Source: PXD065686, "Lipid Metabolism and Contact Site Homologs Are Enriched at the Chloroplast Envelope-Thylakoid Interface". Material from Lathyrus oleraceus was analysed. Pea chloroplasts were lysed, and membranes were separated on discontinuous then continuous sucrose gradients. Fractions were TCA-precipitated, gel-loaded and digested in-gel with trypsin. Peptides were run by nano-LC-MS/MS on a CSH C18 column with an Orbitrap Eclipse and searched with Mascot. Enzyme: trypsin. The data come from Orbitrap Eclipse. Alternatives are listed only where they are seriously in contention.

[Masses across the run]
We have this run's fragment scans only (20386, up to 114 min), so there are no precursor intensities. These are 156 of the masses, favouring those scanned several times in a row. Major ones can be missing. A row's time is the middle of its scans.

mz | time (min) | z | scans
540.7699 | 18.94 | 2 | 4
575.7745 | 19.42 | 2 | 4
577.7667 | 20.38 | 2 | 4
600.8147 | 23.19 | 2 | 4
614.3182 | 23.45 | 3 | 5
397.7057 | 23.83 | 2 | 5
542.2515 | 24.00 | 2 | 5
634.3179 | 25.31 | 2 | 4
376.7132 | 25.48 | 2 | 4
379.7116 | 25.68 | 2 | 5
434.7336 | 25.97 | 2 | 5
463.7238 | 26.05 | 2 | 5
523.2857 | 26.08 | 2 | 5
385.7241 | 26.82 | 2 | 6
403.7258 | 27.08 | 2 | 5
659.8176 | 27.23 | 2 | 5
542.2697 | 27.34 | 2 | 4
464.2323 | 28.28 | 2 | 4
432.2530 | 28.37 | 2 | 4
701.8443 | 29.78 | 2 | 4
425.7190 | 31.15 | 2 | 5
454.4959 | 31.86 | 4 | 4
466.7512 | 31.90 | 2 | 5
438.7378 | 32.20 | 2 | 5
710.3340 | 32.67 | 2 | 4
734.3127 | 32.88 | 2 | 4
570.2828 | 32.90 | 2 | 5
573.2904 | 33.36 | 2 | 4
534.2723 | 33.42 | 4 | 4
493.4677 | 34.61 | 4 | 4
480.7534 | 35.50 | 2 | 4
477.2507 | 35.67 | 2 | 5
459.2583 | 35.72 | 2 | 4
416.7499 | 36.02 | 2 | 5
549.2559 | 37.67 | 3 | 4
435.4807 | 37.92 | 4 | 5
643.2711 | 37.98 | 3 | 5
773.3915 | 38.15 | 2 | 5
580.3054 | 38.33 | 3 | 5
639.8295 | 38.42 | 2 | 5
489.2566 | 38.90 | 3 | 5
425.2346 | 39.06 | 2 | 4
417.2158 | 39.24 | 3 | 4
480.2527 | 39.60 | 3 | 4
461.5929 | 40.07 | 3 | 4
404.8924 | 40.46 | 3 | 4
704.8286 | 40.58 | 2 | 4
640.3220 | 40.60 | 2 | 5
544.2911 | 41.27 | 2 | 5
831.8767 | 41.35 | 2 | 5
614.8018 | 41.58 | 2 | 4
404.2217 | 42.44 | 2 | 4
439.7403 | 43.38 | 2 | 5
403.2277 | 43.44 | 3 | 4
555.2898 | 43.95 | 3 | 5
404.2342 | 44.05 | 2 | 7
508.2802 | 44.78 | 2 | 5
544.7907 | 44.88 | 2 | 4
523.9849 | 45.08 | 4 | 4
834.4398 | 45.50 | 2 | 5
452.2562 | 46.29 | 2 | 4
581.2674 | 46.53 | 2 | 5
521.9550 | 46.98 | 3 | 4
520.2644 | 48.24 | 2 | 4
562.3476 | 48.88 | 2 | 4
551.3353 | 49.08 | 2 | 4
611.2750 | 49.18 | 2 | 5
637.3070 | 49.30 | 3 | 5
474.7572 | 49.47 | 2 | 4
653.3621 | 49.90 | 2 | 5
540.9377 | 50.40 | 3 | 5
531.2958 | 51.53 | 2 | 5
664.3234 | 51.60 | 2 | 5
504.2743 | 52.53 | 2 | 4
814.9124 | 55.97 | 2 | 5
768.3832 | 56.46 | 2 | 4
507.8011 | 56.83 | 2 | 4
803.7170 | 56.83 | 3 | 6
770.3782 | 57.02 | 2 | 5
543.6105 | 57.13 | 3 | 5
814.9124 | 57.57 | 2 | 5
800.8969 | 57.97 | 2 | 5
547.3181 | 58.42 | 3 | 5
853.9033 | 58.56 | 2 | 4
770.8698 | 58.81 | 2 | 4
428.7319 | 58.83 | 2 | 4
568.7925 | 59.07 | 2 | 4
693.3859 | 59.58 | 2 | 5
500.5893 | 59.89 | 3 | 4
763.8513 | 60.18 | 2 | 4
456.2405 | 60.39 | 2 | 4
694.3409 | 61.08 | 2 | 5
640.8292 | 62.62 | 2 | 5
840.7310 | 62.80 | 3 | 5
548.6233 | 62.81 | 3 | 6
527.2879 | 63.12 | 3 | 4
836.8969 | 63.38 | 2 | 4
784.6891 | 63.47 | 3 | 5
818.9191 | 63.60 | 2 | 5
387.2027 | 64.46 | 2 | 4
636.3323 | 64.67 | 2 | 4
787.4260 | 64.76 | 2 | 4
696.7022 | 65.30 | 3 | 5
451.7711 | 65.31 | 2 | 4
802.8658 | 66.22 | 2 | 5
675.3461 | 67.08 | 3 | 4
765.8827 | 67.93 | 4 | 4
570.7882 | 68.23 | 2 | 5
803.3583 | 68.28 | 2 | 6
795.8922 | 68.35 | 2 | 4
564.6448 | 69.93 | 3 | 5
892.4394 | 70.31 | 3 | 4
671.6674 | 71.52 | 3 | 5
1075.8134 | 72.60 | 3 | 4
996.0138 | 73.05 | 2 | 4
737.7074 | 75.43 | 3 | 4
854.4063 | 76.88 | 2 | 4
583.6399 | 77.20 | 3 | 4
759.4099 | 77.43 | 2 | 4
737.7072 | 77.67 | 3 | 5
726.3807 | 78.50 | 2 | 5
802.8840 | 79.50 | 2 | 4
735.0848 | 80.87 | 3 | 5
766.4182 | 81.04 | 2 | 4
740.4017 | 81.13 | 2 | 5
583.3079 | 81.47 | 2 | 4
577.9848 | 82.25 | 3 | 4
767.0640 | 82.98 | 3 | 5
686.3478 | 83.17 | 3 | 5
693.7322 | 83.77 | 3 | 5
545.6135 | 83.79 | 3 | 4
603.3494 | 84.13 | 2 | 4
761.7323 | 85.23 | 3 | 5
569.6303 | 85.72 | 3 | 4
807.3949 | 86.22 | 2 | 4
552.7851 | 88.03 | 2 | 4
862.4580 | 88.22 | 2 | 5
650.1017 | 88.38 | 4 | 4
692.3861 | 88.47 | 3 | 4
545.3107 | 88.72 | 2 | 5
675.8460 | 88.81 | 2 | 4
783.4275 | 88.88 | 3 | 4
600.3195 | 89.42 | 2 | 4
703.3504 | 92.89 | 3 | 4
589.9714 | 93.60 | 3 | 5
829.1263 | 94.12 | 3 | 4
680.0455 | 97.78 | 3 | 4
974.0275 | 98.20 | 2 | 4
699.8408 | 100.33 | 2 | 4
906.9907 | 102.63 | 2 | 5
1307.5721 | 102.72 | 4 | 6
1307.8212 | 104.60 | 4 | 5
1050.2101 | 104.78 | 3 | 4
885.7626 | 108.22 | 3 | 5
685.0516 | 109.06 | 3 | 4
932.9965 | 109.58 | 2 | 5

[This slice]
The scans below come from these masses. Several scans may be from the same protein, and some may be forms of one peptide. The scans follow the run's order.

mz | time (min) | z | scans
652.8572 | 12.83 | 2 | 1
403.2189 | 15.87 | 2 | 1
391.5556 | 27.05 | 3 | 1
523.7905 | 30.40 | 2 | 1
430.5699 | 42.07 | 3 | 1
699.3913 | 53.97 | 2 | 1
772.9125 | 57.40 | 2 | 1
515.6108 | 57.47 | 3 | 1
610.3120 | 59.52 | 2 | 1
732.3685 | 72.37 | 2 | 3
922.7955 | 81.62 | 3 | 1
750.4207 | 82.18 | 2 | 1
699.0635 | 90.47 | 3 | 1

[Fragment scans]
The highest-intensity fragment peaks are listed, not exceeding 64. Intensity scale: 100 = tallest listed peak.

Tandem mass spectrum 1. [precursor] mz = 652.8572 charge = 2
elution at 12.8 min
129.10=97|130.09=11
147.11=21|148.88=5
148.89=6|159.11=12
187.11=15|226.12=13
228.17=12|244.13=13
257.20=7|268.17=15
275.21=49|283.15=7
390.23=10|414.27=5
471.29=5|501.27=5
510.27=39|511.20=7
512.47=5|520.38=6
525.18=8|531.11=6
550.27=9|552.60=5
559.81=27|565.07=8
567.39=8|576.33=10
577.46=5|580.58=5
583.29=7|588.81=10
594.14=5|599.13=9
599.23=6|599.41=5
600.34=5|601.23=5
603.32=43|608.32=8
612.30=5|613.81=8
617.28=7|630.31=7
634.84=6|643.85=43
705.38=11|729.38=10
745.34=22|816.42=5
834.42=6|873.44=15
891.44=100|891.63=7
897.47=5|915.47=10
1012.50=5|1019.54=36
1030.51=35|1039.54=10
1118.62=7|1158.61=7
Ranked matches:
  VSVKGEESVDKK (firm)
Identified fragments:
129.10=97 = y1-H2O|130.09=11 = y1-NH3
147.11=21 = y1|148.88=5 = n/a
148.89=6 = n/a|159.11=12 = a2
187.11=15 = b2|226.12=13 = n/a
228.17=12 = int VK|244.13=13 = int DK
257.20=7 = y2-H2O|268.17=15 = b3-H2O
275.21=49 = y2|283.15=7 = n/a
390.23=10 = y3|414.27=5 = b4
471.29=5 = b5|501.27=5 = y9-H2O++
510.27=39 = y9++|511.20=7 = n/a
512.47=5 = n/a|520.38=6 = n/a
525.18=8 = n/a|531.11=6 = n/a
550.27=9 = n/a|552.60=5 = n/a
559.81=27 = y10++|565.07=8 = n/a
567.39=8 = n/a|576.33=10 = y5
577.46=5 = n/a|580.58=5 = n/a
583.29=7 = n/a|588.81=10 = n/a
594.14=5 = n/a|599.13=9 = n/a
599.23=6 = n/a|599.41=5 = n/a
600.34=5 = b6|601.23=5 = n/a
603.32=43 = y11++|608.32=8 = n/a
612.30=5 = n/a|613.81=8 = n/a
617.28=7 = n/a|630.31=7 = n/a
634.84=6 = n/a|643.85=43 = prec-H2O++
705.38=11 = y6|729.38=10 = b7
745.34=22 = n/a|816.42=5 = b8
834.42=6 = y7|873.44=15 = y8-H2O
891.44=100 = y8|891.63=7 = n/a
897.47=5 = b9-H2O|915.47=10 = b9
1012.50=5 = b10-H2O|1019.54=36 = y9
1030.51=35 = b10|1039.54=10 = n/a
1118.62=7 = y10|1158.61=7 = b11

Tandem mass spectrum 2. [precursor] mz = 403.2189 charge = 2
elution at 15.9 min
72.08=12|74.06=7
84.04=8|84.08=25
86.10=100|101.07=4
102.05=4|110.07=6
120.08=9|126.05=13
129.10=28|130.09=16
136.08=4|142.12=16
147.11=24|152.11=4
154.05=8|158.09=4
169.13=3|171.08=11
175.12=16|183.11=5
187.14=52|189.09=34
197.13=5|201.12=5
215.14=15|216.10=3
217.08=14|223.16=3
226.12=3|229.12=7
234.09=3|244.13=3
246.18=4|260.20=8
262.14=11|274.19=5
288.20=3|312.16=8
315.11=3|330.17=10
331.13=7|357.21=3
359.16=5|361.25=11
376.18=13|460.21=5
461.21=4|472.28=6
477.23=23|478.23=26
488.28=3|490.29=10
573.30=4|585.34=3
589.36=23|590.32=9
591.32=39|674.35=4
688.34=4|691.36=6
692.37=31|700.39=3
Ranked matches:
  SEVETLK (firm)
Identified fragments:
72.08=12 = V immonium|74.06=7 = T immonium
84.04=8 = E-H2O immonium|84.08=25 = K-NH3 immonium
86.10=100 = L/I immonium|101.07=4 = n/a
102.05=4 = E immonium|110.07=6 = n/a
120.08=9 = n/a|126.05=13 = n/a
129.10=28 = y1-H2O|130.09=16 = y1-NH3
136.08=4 = n/a|142.12=16 = n/a
147.11=24 = y1|152.11=4 = n/a
154.05=8 = n/a|158.09=4 = n/a
169.13=3 = n/a|171.08=11 = n/a
175.12=16 = n/a|183.11=5 = n/a
187.14=52 = n/a|189.09=34 = a2
197.13=5 = n/a|201.12=5 = n/a
215.14=15 = n/a|216.10=3 = n/a
217.08=14 = b2|223.16=3 = n/a
226.12=3 = n/a|229.12=7 = n/a
234.09=3 = n/a|244.13=3 = n/a
246.18=4 = n/a|260.20=8 = y2
262.14=11 = n/a|274.19=5 = n/a
288.20=3 = n/a|312.16=8 = int VET-H2O
315.11=3 = n/a|330.17=10 = int VET
331.13=7 = n/a|357.21=3 = n/a
359.16=5 = n/a|361.25=11 = y3
376.18=13 = n/a|460.21=5 = n/a
461.21=4 = n/a|472.28=6 = y4-H2O
477.23=23 = n/a|478.23=26 = n/a
488.28=3 = n/a|490.29=10 = y4
573.30=4 = n/a|585.34=3 = n/a
589.36=23 = y5|590.32=9 = n/a
591.32=39 = n/a|674.35=4 = n/a
688.34=4 = n/a|691.36=6 = n/a
692.37=31 = n/a|700.39=3 = y6-H2O
Another precursor seems to contribute: ITITNDK [z=2] - b2 215.14, y2 262.14, y3 376.18, y4 477.23, y5 590.32, y6 691.36

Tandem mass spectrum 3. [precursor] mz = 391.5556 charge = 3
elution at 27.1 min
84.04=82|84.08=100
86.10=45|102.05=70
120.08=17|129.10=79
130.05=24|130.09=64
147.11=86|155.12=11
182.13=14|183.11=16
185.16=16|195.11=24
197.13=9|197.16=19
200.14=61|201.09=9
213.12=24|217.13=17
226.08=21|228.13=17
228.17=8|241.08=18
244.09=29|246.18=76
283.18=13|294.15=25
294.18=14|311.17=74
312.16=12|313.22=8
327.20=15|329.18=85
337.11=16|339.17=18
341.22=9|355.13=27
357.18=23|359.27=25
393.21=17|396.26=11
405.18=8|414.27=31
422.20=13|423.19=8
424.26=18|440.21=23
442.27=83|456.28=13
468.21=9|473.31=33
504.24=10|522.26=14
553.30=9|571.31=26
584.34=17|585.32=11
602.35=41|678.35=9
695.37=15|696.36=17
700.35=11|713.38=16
Ranked matches:
  KAELEENLVK (firm)
Identified fragments:
84.04=82 = E-H2O immonium|84.08=100 = K-NH3 immonium
86.10=45 = L/I immonium|102.05=70 = E immonium
120.08=17 = n/a|129.10=79 = y1-H2O
130.05=24 = n/a|130.09=64 = y1-NH3
147.11=86 = y1|155.12=11 = n/a
182.13=14 = b2-H2O|183.11=16 = b2-NH3
185.16=16 = n/a|195.11=24 = n/a
197.13=9 = n/a|197.16=19 = n/a
200.14=61 = b2|201.09=9 = int AE
213.12=24 = b4-NH3++|217.13=17 = n/a
226.08=21 = int EN-H2O|228.13=17 = int NL
228.17=8 = y2-H2O|241.08=18 = n/a
244.09=29 = int EN|246.18=76 = y2
283.18=13 = n/a|294.15=25 = n/a
294.18=14 = n/a|311.17=74 = b3-H2O
312.16=12 = b3-NH3|313.22=8 = n/a
327.20=15 = int NLV|329.18=85 = b3
337.11=16 = n/a|339.17=18 = int ENL-H2O
341.22=9 = n/a|355.13=27 = n/a
357.18=23 = int ENL|359.27=25 = y3
393.21=17 = n/a|396.26=11 = n/a
405.18=8 = n/a|414.27=31 = a4
422.20=13 = n/a|423.19=8 = n/a
424.26=18 = b4-H2O|440.21=23 = n/a
442.27=83 = b4|456.28=13 = y4-NH3
468.21=9 = n/a|473.31=33 = y4
504.24=10 = n/a|522.26=14 = n/a
553.30=9 = b5-H2O|571.31=26 = b5
584.34=17 = y5-H2O|585.32=11 = y5-NH3
602.35=41 = y5|678.35=9 = n/a
695.37=15 = n/a|696.36=17 = n/a
700.35=11 = b6|713.38=16 = y6-H2O

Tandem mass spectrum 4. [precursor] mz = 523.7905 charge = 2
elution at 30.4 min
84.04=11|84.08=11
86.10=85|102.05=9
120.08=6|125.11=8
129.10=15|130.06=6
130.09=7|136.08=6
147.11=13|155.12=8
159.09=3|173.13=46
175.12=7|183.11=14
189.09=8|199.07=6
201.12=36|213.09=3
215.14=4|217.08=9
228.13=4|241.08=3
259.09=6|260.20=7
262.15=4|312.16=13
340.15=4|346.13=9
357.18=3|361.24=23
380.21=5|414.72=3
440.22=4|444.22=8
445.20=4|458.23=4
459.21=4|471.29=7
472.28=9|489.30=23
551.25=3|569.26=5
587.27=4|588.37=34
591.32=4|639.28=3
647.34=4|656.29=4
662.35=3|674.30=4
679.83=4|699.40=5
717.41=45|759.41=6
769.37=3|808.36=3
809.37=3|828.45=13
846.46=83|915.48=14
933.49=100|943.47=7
Ranked matches:
  LSEEVQTLK (firm)
Identified fragments:
84.04=11 = E-H2O immonium|84.08=11 = K-NH3 immonium
86.10=85 = L/I immonium|102.05=9 = E immonium
120.08=6 = n/a|125.11=8 = n/a
129.10=15 = y1-H2O|130.06=6 = n/a
130.09=7 = y1-NH3|136.08=6 = n/a
147.11=13 = y1|155.12=8 = n/a
159.09=3 = n/a|173.13=46 = a2
175.12=7 = n/a|183.11=14 = b2-H2O
189.09=8 = int SE-CO|199.07=6 = int SE-H2O
201.12=36 = b2|213.09=3 = n/a
215.14=4 = int TL|217.08=9 = int SE
228.13=4 = int VQ|241.08=3 = int EE-H2O
259.09=6 = int EE|260.20=7 = y2
262.15=4 = n/a|312.16=13 = b3-H2O
340.15=4 = n/a|346.13=9 = int SEE
357.18=3 = int EVQ|361.24=23 = y3
380.21=5 = n/a|414.72=3 = y7-H2O++
440.22=4 = n/a|444.22=8 = n/a
445.20=4 = int SEEV|458.23=4 = n/a
459.21=4 = b4|471.29=7 = y4-H2O
472.28=9 = y4-NH3|489.30=23 = y4
551.25=3 = n/a|569.26=5 = n/a
587.27=4 = n/a|588.37=34 = y5
591.32=4 = n/a|639.28=3 = n/a
647.34=4 = n/a|656.29=4 = n/a
662.35=3 = n/a|674.30=4 = n/a
679.83=4 = n/a|699.40=5 = y6-H2O
717.41=45 = y6|759.41=6 = n/a
769.37=3 = b7-H2O|808.36=3 = n/a
809.37=3 = n/a|828.45=13 = y7-H2O
846.46=83 = y7|915.48=14 = y8-H2O
933.49=100 = y8|943.47=7 = n/a

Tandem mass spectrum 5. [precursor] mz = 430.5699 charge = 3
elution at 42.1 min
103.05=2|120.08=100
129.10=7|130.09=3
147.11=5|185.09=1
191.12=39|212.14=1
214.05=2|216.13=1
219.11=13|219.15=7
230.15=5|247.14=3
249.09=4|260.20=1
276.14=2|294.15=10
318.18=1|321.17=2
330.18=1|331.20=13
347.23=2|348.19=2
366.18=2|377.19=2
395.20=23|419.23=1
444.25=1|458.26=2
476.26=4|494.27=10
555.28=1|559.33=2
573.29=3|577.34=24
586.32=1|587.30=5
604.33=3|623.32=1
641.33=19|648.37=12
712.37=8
Ranked matches:
  SKIDELQESLK (good)
Identified fragments:
103.05=2 = n/a|120.08=100 = n/a
129.10=7 = y1-H2O|130.09=3 = y1-NH3
147.11=5 = y1|185.09=1 = n/a
191.12=39 = n/a|212.14=1 = n/a
214.05=2 = n/a|216.13=1 = b2
219.11=13 = n/a|219.15=7 = n/a
230.15=5 = n/a|247.14=3 = n/a
249.09=4 = n/a|260.20=1 = y2
276.14=2 = n/a|294.15=10 = n/a
318.18=1 = n/a|321.17=2 = y8+++
330.18=1 = n/a|331.20=13 = n/a
347.23=2 = y3|348.19=2 = n/a
366.18=2 = n/a|377.19=2 = n/a
395.20=23 = n/a|419.23=1 = n/a
444.25=1 = b4|458.26=2 = y4-H2O
476.26=4 = n/a|494.27=10 = n/a
555.28=1 = b5-H2O|559.33=2 = n/a
573.29=3 = b5|577.34=24 = n/a
586.32=1 = y5-H2O|587.30=5 = y5-NH3
604.33=3 = y5|623.32=1 = n/a
641.33=19 = n/a|648.37=12 = n/a
712.37=8 = n/a
Another precursor seems to contribute: FAFVTM[+15.9949]K [z=2] - b2 219.11, y2 294.15, b3 366.18, y3 395.20, y4 494.27, y5 641.33, y6 712.37

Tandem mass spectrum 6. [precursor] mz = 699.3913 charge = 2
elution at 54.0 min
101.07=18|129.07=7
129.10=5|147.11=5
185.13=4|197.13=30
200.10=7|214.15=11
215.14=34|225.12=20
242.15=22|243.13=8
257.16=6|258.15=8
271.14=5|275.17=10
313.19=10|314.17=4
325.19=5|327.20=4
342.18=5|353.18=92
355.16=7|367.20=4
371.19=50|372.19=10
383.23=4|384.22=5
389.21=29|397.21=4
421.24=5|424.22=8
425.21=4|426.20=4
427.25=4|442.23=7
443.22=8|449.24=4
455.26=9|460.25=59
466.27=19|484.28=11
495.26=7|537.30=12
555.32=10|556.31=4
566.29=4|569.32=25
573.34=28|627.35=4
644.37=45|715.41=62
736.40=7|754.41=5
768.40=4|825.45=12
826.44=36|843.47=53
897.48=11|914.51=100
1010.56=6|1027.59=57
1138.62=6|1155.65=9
Ranked matches:
  ELQLAQAAIANQK (firm)
Identified fragments:
101.07=18 = Q immonium|129.07=7 = n/a
129.10=5 = y1-H2O|147.11=5 = y1
185.13=4 = int LA|197.13=30 = n/a
200.10=7 = int AQ|214.15=11 = int LQ-CO
215.14=34 = a2|225.12=20 = b2-H2O
242.15=22 = int LQ|243.13=8 = b2
257.16=6 = y2-H2O|258.15=8 = y2-NH3
271.14=5 = int AQA|275.17=10 = y2
313.19=10 = int QLA|314.17=4 = y6-NH3++
325.19=5 = n/a|327.20=4 = int AAIA
342.18=5 = int AQAA|353.18=92 = b3-H2O
355.16=7 = n/a|367.20=4 = n/a
371.19=50 = b3|372.19=10 = y3-NH3
383.23=4 = n/a|384.22=5 = int LAQA
389.21=29 = y3|397.21=4 = n/a
421.24=5 = n/a|424.22=8 = n/a
425.21=4 = n/a|426.20=4 = n/a
427.25=4 = n/a|442.23=7 = n/a
443.22=8 = y4-NH3|449.24=4 = y9-NH3++
455.26=9 = n/a|460.25=59 = y4
466.27=19 = b4-H2O|484.28=11 = b4
495.26=7 = n/a|537.30=12 = b5-H2O
555.32=10 = b5|556.31=4 = y5-NH3
566.29=4 = n/a|569.32=25 = n/a
573.34=28 = y5|627.35=4 = y6-NH3
644.37=45 = y6|715.41=62 = y7
736.40=7 = b7-H2O|754.41=5 = b7
768.40=4 = n/a|825.45=12 = b8
826.44=36 = y8-NH3|843.47=53 = y8
897.48=11 = y9-NH3|914.51=100 = y9
1010.56=6 = y10-NH3|1027.59=57 = y10
1138.62=6 = y11-NH3|1155.65=9 = y11

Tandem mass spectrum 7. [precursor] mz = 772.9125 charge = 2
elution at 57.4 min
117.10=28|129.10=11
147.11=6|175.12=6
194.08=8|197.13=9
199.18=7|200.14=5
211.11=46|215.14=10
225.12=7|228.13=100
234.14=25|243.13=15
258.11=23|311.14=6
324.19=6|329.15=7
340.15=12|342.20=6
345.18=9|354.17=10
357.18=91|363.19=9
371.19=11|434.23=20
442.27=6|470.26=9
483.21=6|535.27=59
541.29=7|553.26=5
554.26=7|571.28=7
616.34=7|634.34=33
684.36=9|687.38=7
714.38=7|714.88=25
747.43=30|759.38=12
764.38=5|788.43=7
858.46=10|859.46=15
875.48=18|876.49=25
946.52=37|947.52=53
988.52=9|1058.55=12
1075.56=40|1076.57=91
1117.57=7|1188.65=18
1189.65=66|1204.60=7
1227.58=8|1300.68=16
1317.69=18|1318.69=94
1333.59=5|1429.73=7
Ranked matches:
  VQEIEAQLVTAESK (firm)
Identified fragments:
117.10=28 = n/a|129.10=11 = y1-H2O
147.11=6 = y1|175.12=6 = n/a
194.08=8 = n/a|197.13=9 = n/a
199.18=7 = n/a|200.14=5 = a2
211.11=46 = b2-NH3|215.14=10 = int EI-CO
225.12=7 = int EI-H2O|228.13=100 = b2
234.14=25 = y2|243.13=15 = int EI
258.11=23 = int QE|311.14=6 = int EAQ-H2O
324.19=6 = n/a|329.15=7 = int EAQ
340.15=12 = b3-NH3|342.20=6 = n/a
345.18=9 = y3-H2O|354.17=10 = n/a
357.18=91 = b3|363.19=9 = y3
371.19=11 = int QEI|434.23=20 = y4
442.27=6 = n/a|470.26=9 = b4
483.21=6 = n/a|535.27=59 = y5
541.29=7 = n/a|553.26=5 = n/a
554.26=7 = n/a|571.28=7 = n/a
616.34=7 = n/a|634.34=33 = y6
684.36=9 = n/a|687.38=7 = n/a
714.38=7 = y13-H2O++|714.88=25 = n/a
747.43=30 = y7|759.38=12 = n/a
764.38=5 = n/a|788.43=7 = n/a
858.46=10 = y8-NH3|859.46=15 = n/a
875.48=18 = y8|876.49=25 = n/a
946.52=37 = y9|947.52=53 = n/a
988.52=9 = n/a|1058.55=12 = n/a
1075.56=40 = y10|1076.57=91 = n/a
1117.57=7 = n/a|1188.65=18 = y11
1189.65=66 = n/a|1204.60=7 = n/a
1227.58=8 = n/a|1300.68=16 = n/a
1317.69=18 = y12|1318.69=94 = n/a
1333.59=5 = n/a|1429.73=7 = n/a

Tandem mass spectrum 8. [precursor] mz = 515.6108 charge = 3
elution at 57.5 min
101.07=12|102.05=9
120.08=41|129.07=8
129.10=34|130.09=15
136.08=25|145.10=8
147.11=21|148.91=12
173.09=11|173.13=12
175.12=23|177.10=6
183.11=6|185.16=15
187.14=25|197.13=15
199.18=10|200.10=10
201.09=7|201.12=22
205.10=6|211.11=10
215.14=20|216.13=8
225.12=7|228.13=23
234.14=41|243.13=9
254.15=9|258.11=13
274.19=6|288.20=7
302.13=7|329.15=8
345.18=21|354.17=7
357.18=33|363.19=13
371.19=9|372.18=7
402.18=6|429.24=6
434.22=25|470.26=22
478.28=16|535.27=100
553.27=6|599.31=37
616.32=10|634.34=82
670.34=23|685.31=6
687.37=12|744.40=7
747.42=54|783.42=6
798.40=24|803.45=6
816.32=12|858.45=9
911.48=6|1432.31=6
Same neutral mass as scan 7, at another charge and at about the same time. Recurring here: scan 7's b4, y1, y2, y3, y4, y5, y6 and y7.
Ranked matches:
  VQEIEAQLVTAESK (firm)
Identified fragments:
101.07=12 = Q immonium|102.05=9 = E immonium
120.08=41 = n/a|129.07=8 = n/a
129.10=34 = y1-H2O|130.09=15 = y1-NH3
136.08=25 = n/a|145.10=8 = n/a
147.11=21 = y1|148.91=12 = n/a
173.09=11 = y3-H2O++|173.13=12 = int VT-CO
175.12=23 = n/a|177.10=6 = n/a
183.11=6 = int VT-H2O|185.16=15 = n/a
187.14=25 = n/a|197.13=15 = n/a
199.18=10 = n/a|200.10=10 = int AQ
201.09=7 = int EA|201.12=22 = int VT
205.10=6 = n/a|211.11=10 = b2-NH3
215.14=20 = int EI-CO|216.13=8 = y2-H2O
225.12=7 = int EI-H2O|228.13=23 = b2
234.14=41 = y2|243.13=9 = int EI
254.15=9 = n/a|258.11=13 = int QE
274.19=6 = n/a|288.20=7 = n/a
302.13=7 = int TAE|329.15=8 = int EAQ
345.18=21 = y3-H2O|354.17=7 = int EIE-H2O
357.18=33 = b3|363.19=13 = y3
371.19=9 = int QEI|372.18=7 = int EIE
402.18=6 = n/a|429.24=6 = y8-H2O++
434.22=25 = y4|470.26=22 = b4
478.28=16 = n/a|535.27=100 = y5
553.27=6 = n/a|599.31=37 = b5
616.32=10 = y6-H2O|634.34=82 = y6
670.34=23 = b6|685.31=6 = n/a
687.37=12 = n/a|744.40=7 = n/a
747.42=54 = y7|783.42=6 = n/a
798.40=24 = b7|803.45=6 = n/a
816.32=12 = n/a|858.45=9 = y8-NH3
911.48=6 = b8|1432.31=6 = n/a

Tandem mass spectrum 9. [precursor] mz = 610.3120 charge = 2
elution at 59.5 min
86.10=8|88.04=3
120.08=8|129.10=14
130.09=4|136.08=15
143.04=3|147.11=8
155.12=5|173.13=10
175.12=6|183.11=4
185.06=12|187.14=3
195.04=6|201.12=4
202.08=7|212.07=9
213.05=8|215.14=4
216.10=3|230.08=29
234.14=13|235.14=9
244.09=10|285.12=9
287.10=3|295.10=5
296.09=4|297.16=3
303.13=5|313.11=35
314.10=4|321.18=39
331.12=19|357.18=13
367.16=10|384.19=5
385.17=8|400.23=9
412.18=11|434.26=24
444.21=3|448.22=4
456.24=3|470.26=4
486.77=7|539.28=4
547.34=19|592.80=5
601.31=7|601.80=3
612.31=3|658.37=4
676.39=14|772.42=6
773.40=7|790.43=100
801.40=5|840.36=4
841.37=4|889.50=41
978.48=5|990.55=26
Ranked matches:
  DNTVNELLSSK (firm)
Identified fragments:
86.10=8 = L/I immonium|88.04=3 = a1
120.08=8 = n/a|129.10=14 = y1-H2O
130.09=4 = y1-NH3|136.08=15 = n/a
143.04=3 = n/a|147.11=8 = y1
155.12=5 = n/a|173.13=10 = int TV-CO
175.12=6 = n/a|183.11=4 = int TV-H2O
185.06=12 = n/a|187.14=3 = n/a
195.04=6 = n/a|201.12=4 = int TV
202.08=7 = a2|212.07=9 = b2-H2O
213.05=8 = b2-NH3|215.14=4 = n/a
216.10=3 = int NT|230.08=29 = b2
234.14=13 = y2|235.14=9 = n/a
244.09=10 = int NE|285.12=9 = n/a
287.10=3 = n/a|295.10=5 = n/a
296.09=4 = n/a|297.16=3 = n/a
303.13=5 = a3|313.11=35 = b3-H2O
314.10=4 = b3-NH3|321.18=39 = y3
331.12=19 = b3|357.18=13 = int NEL
367.16=10 = n/a|384.19=5 = n/a
385.17=8 = n/a|400.23=9 = n/a
412.18=11 = b4-H2O|434.26=24 = y4
444.21=3 = int TVNE|448.22=4 = n/a
456.24=3 = int VNEL|470.26=4 = int NELL
486.77=7 = y9-H2O++|539.28=4 = n/a
547.34=19 = y5|592.80=5 = n/a
601.31=7 = prec-H2O++|601.80=3 = prec-NH3++
612.31=3 = n/a|658.37=4 = y6-H2O
676.39=14 = y6|772.42=6 = y7-H2O
773.40=7 = y7-NH3|790.43=100 = y7
801.40=5 = n/a|840.36=4 = n/a
841.37=4 = n/a|889.50=41 = y8
978.48=5 = n/a|990.55=26 = y9

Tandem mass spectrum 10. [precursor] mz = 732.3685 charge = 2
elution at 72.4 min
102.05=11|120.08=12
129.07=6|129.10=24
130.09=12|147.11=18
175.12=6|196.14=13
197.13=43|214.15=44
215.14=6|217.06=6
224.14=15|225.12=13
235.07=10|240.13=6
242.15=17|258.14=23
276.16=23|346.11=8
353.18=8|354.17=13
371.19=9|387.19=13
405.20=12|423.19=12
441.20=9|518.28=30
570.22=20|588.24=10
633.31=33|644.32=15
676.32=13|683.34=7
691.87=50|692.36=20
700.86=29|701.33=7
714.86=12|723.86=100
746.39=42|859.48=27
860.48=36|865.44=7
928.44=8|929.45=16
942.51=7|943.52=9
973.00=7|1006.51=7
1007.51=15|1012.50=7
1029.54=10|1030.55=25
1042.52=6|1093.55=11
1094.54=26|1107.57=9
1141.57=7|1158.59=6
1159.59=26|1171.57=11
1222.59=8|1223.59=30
Ranked matches:
  QLESM[+15.9949]ILDLEEK (firm)
Identified fragments:
102.05=11 = E immonium|120.08=12 = n/a
129.07=6 = n/a|129.10=24 = y1-H2O
130.09=12 = y1-NH3|147.11=18 = y1
175.12=6 = n/a|196.14=13 = n/a
197.13=43 = n/a|214.15=44 = a2
215.14=6 = n/a|217.06=6 = int SM[+15.9949]-H2O
224.14=15 = b2-H2O|225.12=13 = b2-NH3
235.07=10 = int SM[+15.9949]|240.13=6 = n/a
242.15=17 = b2|258.14=23 = y2-H2O
276.16=23 = y2|346.11=8 = n/a
353.18=8 = b3-H2O|354.17=13 = b3-NH3
371.19=9 = b3|387.19=13 = y3-H2O
405.20=12 = y3|423.19=12 = n/a
441.20=9 = b4-NH3|518.28=30 = y4
570.22=20 = n/a|588.24=10 = n/a
633.31=33 = y5|644.32=15 = n/a
676.32=13 = n/a|683.34=7 = n/a
691.87=50 = n/a|692.36=20 = n/a
700.86=29 = n/a|701.33=7 = n/a
714.86=12 = n/a|723.86=100 = n/a
746.39=42 = y6|859.48=27 = y7
860.48=36 = n/a|865.44=7 = n/a
928.44=8 = b8-H2O|929.45=16 = n/a
942.51=7 = n/a|943.52=9 = n/a
973.00=7 = n/a|1006.51=7 = y8
1007.51=15 = n/a|1012.50=7 = n/a
1029.54=10 = y9-CH4SO|1030.55=25 = n/a
1042.52=6 = b9-NH3|1093.55=11 = y9
1094.54=26 = n/a|1107.57=9 = n/a
1141.57=7 = n/a|1158.59=6 = y10-CH4SO
1159.59=26 = n/a|1171.57=11 = n/a
1222.59=8 = y10|1223.59=30 = n/a

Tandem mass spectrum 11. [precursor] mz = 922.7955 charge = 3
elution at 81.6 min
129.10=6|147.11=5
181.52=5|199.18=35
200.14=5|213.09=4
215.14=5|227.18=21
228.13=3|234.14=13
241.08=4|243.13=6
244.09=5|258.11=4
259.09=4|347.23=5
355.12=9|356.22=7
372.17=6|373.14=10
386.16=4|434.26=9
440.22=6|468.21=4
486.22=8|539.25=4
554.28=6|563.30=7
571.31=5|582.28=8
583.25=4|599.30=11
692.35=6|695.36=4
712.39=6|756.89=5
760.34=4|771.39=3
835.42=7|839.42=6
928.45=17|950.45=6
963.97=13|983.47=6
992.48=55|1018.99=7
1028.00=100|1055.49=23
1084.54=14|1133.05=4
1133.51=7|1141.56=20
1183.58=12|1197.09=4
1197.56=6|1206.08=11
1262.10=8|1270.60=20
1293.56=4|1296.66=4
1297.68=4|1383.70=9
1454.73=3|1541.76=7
Ranked matches:
  ILEENIAGAGEQSASLKSEFEESLSK (firm)
Identified fragments:
129.10=6 = y1-H2O|147.11=5 = y1
181.52=5 = n/a|199.18=35 = a2
200.14=5 = int NI-CO|213.09=4 = n/a
215.14=5 = int LE-CO|227.18=21 = b2
228.13=3 = int NI|234.14=13 = y2
241.08=4 = int EE-H2O|243.13=6 = int LE
244.09=5 = int EN|258.11=4 = int EQ
259.09=4 = int EE|347.23=5 = y3
355.12=9 = int EEN-H2O|356.22=7 = b3
372.17=6 = int LEE|373.14=10 = int EEN
386.16=4 = int AGEQ|434.26=9 = y4
440.22=6 = n/a|468.21=4 = n/a
486.22=8 = int LEEN|539.25=4 = n/a
554.28=6 = n/a|563.30=7 = y5
571.31=5 = a5|582.28=8 = b5-NH3
583.25=4 = n/a|599.30=11 = b5
692.35=6 = y6|695.36=4 = b6-NH3
712.39=6 = b6|756.89=5 = n/a
760.34=4 = n/a|771.39=3 = y14++
835.42=7 = y15++|839.42=6 = y7
928.45=17 = y17++|950.45=6 = y8-H2O
963.97=13 = y18++|983.47=6 = y19-H2O++
992.48=55 = y19++|1018.99=7 = y20-H2O++
1028.00=100 = y20++|1055.49=23 = y9
1084.54=14 = y21++|1133.05=4 = y22-NH3++
1133.51=7 = n/a|1141.56=20 = y22++
1183.58=12 = y10|1197.09=4 = y23-H2O++
1197.56=6 = y23-NH3++|1206.08=11 = y23++
1262.10=8 = y24-NH3++|1270.60=20 = y24++
1293.56=4 = n/a|1296.66=4 = y11
1297.68=4 = n/a|1383.70=9 = n/a
1454.73=3 = y13|1541.76=7 = y14

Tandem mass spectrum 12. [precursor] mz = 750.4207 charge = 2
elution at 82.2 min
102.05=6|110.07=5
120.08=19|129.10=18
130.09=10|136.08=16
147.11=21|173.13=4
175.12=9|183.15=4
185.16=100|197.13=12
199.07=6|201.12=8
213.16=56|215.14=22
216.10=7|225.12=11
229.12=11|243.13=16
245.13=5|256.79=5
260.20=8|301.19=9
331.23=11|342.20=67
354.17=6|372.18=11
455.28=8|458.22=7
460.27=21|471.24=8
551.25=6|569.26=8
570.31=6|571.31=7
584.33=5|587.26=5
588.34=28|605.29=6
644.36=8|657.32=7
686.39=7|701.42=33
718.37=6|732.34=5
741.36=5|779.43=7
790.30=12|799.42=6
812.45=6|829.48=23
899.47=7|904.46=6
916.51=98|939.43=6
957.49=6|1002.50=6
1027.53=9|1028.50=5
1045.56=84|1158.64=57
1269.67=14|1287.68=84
Ranked matches:
  IVELESQLQEALK (firm)
Identified fragments:
102.05=6 = E immonium|110.07=5 = n/a
120.08=19 = n/a|129.10=18 = y1-H2O
130.09=10 = y1-NH3|136.08=16 = n/a
147.11=21 = y1|173.13=4 = n/a
175.12=9 = n/a|183.15=4 = n/a
185.16=100 = a2|197.13=12 = n/a
199.07=6 = n/a|201.12=8 = int VE-CO
213.16=56 = b2|215.14=22 = int EL-CO
216.10=7 = int SQ|225.12=11 = int EL-H2O
229.12=11 = int VE|243.13=16 = int EL
245.13=5 = n/a|256.79=5 = n/a
260.20=8 = y2|301.19=9 = n/a
331.23=11 = y3|342.20=67 = b3
354.17=6 = int ELE-H2O|372.18=11 = int ELE
455.28=8 = b4|458.22=7 = n/a
460.27=21 = y4|471.24=8 = int VELE
551.25=6 = n/a|569.26=8 = n/a
570.31=6 = n/a|571.31=7 = y5-NH3
584.33=5 = b5|587.26=5 = n/a
588.34=28 = y5|605.29=6 = n/a
644.36=8 = n/a|657.32=7 = n/a
686.39=7 = n/a|701.42=33 = y6
718.37=6 = n/a|732.34=5 = n/a
741.36=5 = n/a|779.43=7 = n/a
790.30=12 = n/a|799.42=6 = b7
812.45=6 = y7-NH3|829.48=23 = y7
899.47=7 = n/a|904.46=6 = n/a
916.51=98 = y8|939.43=6 = n/a
957.49=6 = n/a|1002.50=6 = n/a
1027.53=9 = n/a|1028.50=5 = n/a
1045.56=84 = y9|1158.64=57 = y10
1269.67=14 = y11-H2O|1287.68=84 = y11

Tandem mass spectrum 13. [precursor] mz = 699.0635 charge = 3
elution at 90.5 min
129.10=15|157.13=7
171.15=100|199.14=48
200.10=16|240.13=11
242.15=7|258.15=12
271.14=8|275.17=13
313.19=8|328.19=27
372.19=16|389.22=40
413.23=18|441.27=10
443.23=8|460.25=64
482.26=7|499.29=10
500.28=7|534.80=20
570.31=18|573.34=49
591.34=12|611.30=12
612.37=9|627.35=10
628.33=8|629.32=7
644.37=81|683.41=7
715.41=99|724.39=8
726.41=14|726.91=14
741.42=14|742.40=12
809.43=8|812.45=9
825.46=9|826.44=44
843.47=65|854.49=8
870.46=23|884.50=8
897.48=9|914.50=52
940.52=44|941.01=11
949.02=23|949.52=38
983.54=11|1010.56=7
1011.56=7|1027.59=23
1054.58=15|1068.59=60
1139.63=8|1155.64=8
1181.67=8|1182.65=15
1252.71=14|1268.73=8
Against scan 6, this peptide measures about 697.40 Da heavier. Recurring here: that scan's y4, y5, y6, y7, y8, y9, y10 and y11. Shifted by that mass: that scan's b3 to 1068.59 (b9 here), b4 to 1181.67 (b10 here), b5 to 1252.71 (b11 here).
Ranked matches:
  VVELEKELQLAQAAIANQK (firm)
Identified fragments:
129.10=15 = y1-H2O|157.13=7 = n/a
171.15=100 = a2|199.14=48 = b2
200.10=16 = int AQ|240.13=11 = n/a
242.15=7 = int LQ|258.15=12 = y2-NH3
271.14=8 = int AQA|275.17=13 = y2
313.19=8 = int QLA|328.19=27 = b3
372.19=16 = y3-NH3|389.22=40 = y3
413.23=18 = n/a|441.27=10 = b4
443.23=8 = y4-NH3|460.25=64 = y4
482.26=7 = n/a|499.29=10 = int KELQ
500.28=7 = int ELEK|534.80=20 = b9++
570.31=18 = b5|573.34=49 = y5
591.34=12 = b10++|611.30=12 = n/a
612.37=9 = n/a|627.35=10 = y6-NH3
628.33=8 = n/a|629.32=7 = n/a
644.37=81 = y6|683.41=7 = n/a
715.41=99 = y7|724.39=8 = n/a
726.41=14 = b13++|726.91=14 = b13++ M+1
741.42=14 = n/a|742.40=12 = n/a
809.43=8 = b7-H2O|812.45=9 = n/a
825.46=9 = n/a|826.44=44 = y8-NH3
843.47=65 = y8|854.49=8 = n/a
870.46=23 = n/a|884.50=8 = y16++
897.48=9 = y9-NH3|914.50=52 = y9
940.52=44 = n/a|941.01=11 = n/a
949.02=23 = y17++|949.52=38 = y17++ M+1
983.54=11 = n/a|1010.56=7 = y10-NH3
1011.56=7 = y10-NH3 M+1|1027.59=23 = y10
1054.58=15 = n/a|1068.59=60 = b9
1139.63=8 = n/a|1155.64=8 = y11
1181.67=8 = b10|1182.65=15 = n/a
1252.71=14 = b11|1268.73=8 = y12

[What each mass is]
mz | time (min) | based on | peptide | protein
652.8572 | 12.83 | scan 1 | VSVKGEESVDKK | Uncharacterized protein (A0A9D4VSV0)
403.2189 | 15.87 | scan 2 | SEVETLK | Uncharacterized protein (A0A9D4VSV0)
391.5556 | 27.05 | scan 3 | KAELEENLVK | Uncharacterized protein (A0A9D4VSV0)
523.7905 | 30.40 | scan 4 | LSEEVQTLK | Uncharacterized protein (A0A9D4VSV0)
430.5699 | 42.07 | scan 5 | SKIDELQESLK | Uncharacterized protein (A0A9D4VSV0)
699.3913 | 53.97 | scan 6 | ELQLAQAAIANQK | Uncharacterized protein (A0A9D4VSV0)
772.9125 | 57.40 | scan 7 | VQEIEAQLVTAESK | Uncharacterized protein (A0A9D4VSV0)
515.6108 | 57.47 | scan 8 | VQEIEAQLVTAESK | Uncharacterized protein (A0A9D4VSV0)
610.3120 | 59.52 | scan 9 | DNTVNELLSSK | Uncharacterized protein (A0A9D4VSV0)
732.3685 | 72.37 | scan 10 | QLESM[+15.9949]ILDLEEK | Uncharacterized protein (A0A9D4VSV0)
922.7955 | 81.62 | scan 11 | ILEENIAGAGEQSASLKSEFEESLSK | Uncharacterized protein (A0A9D4VSV0)
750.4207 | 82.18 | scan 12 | IVELESQLQEALK | Uncharacterized protein (A0A9D4VSV0)
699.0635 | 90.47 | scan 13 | VVELEKELQLAQAAIANQK | Uncharacterized protein (A0A9D4VSV0)

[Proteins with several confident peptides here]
- Scans 1, 2, 3, 4, 5, 6, 7, 8, 9, 10, 11, 12 and 13: 12 peptides of Uncharacterized protein (KIW84_074098, A0A9D4VSV0). These scans cover residues 827-852, 893-903, 944-956, 997-1006, 1064-1074, 1084-1092, 1115-1126, 1139-1145, 1158-1171, 1211-1229 and 1277-1288 of its 1360 residues.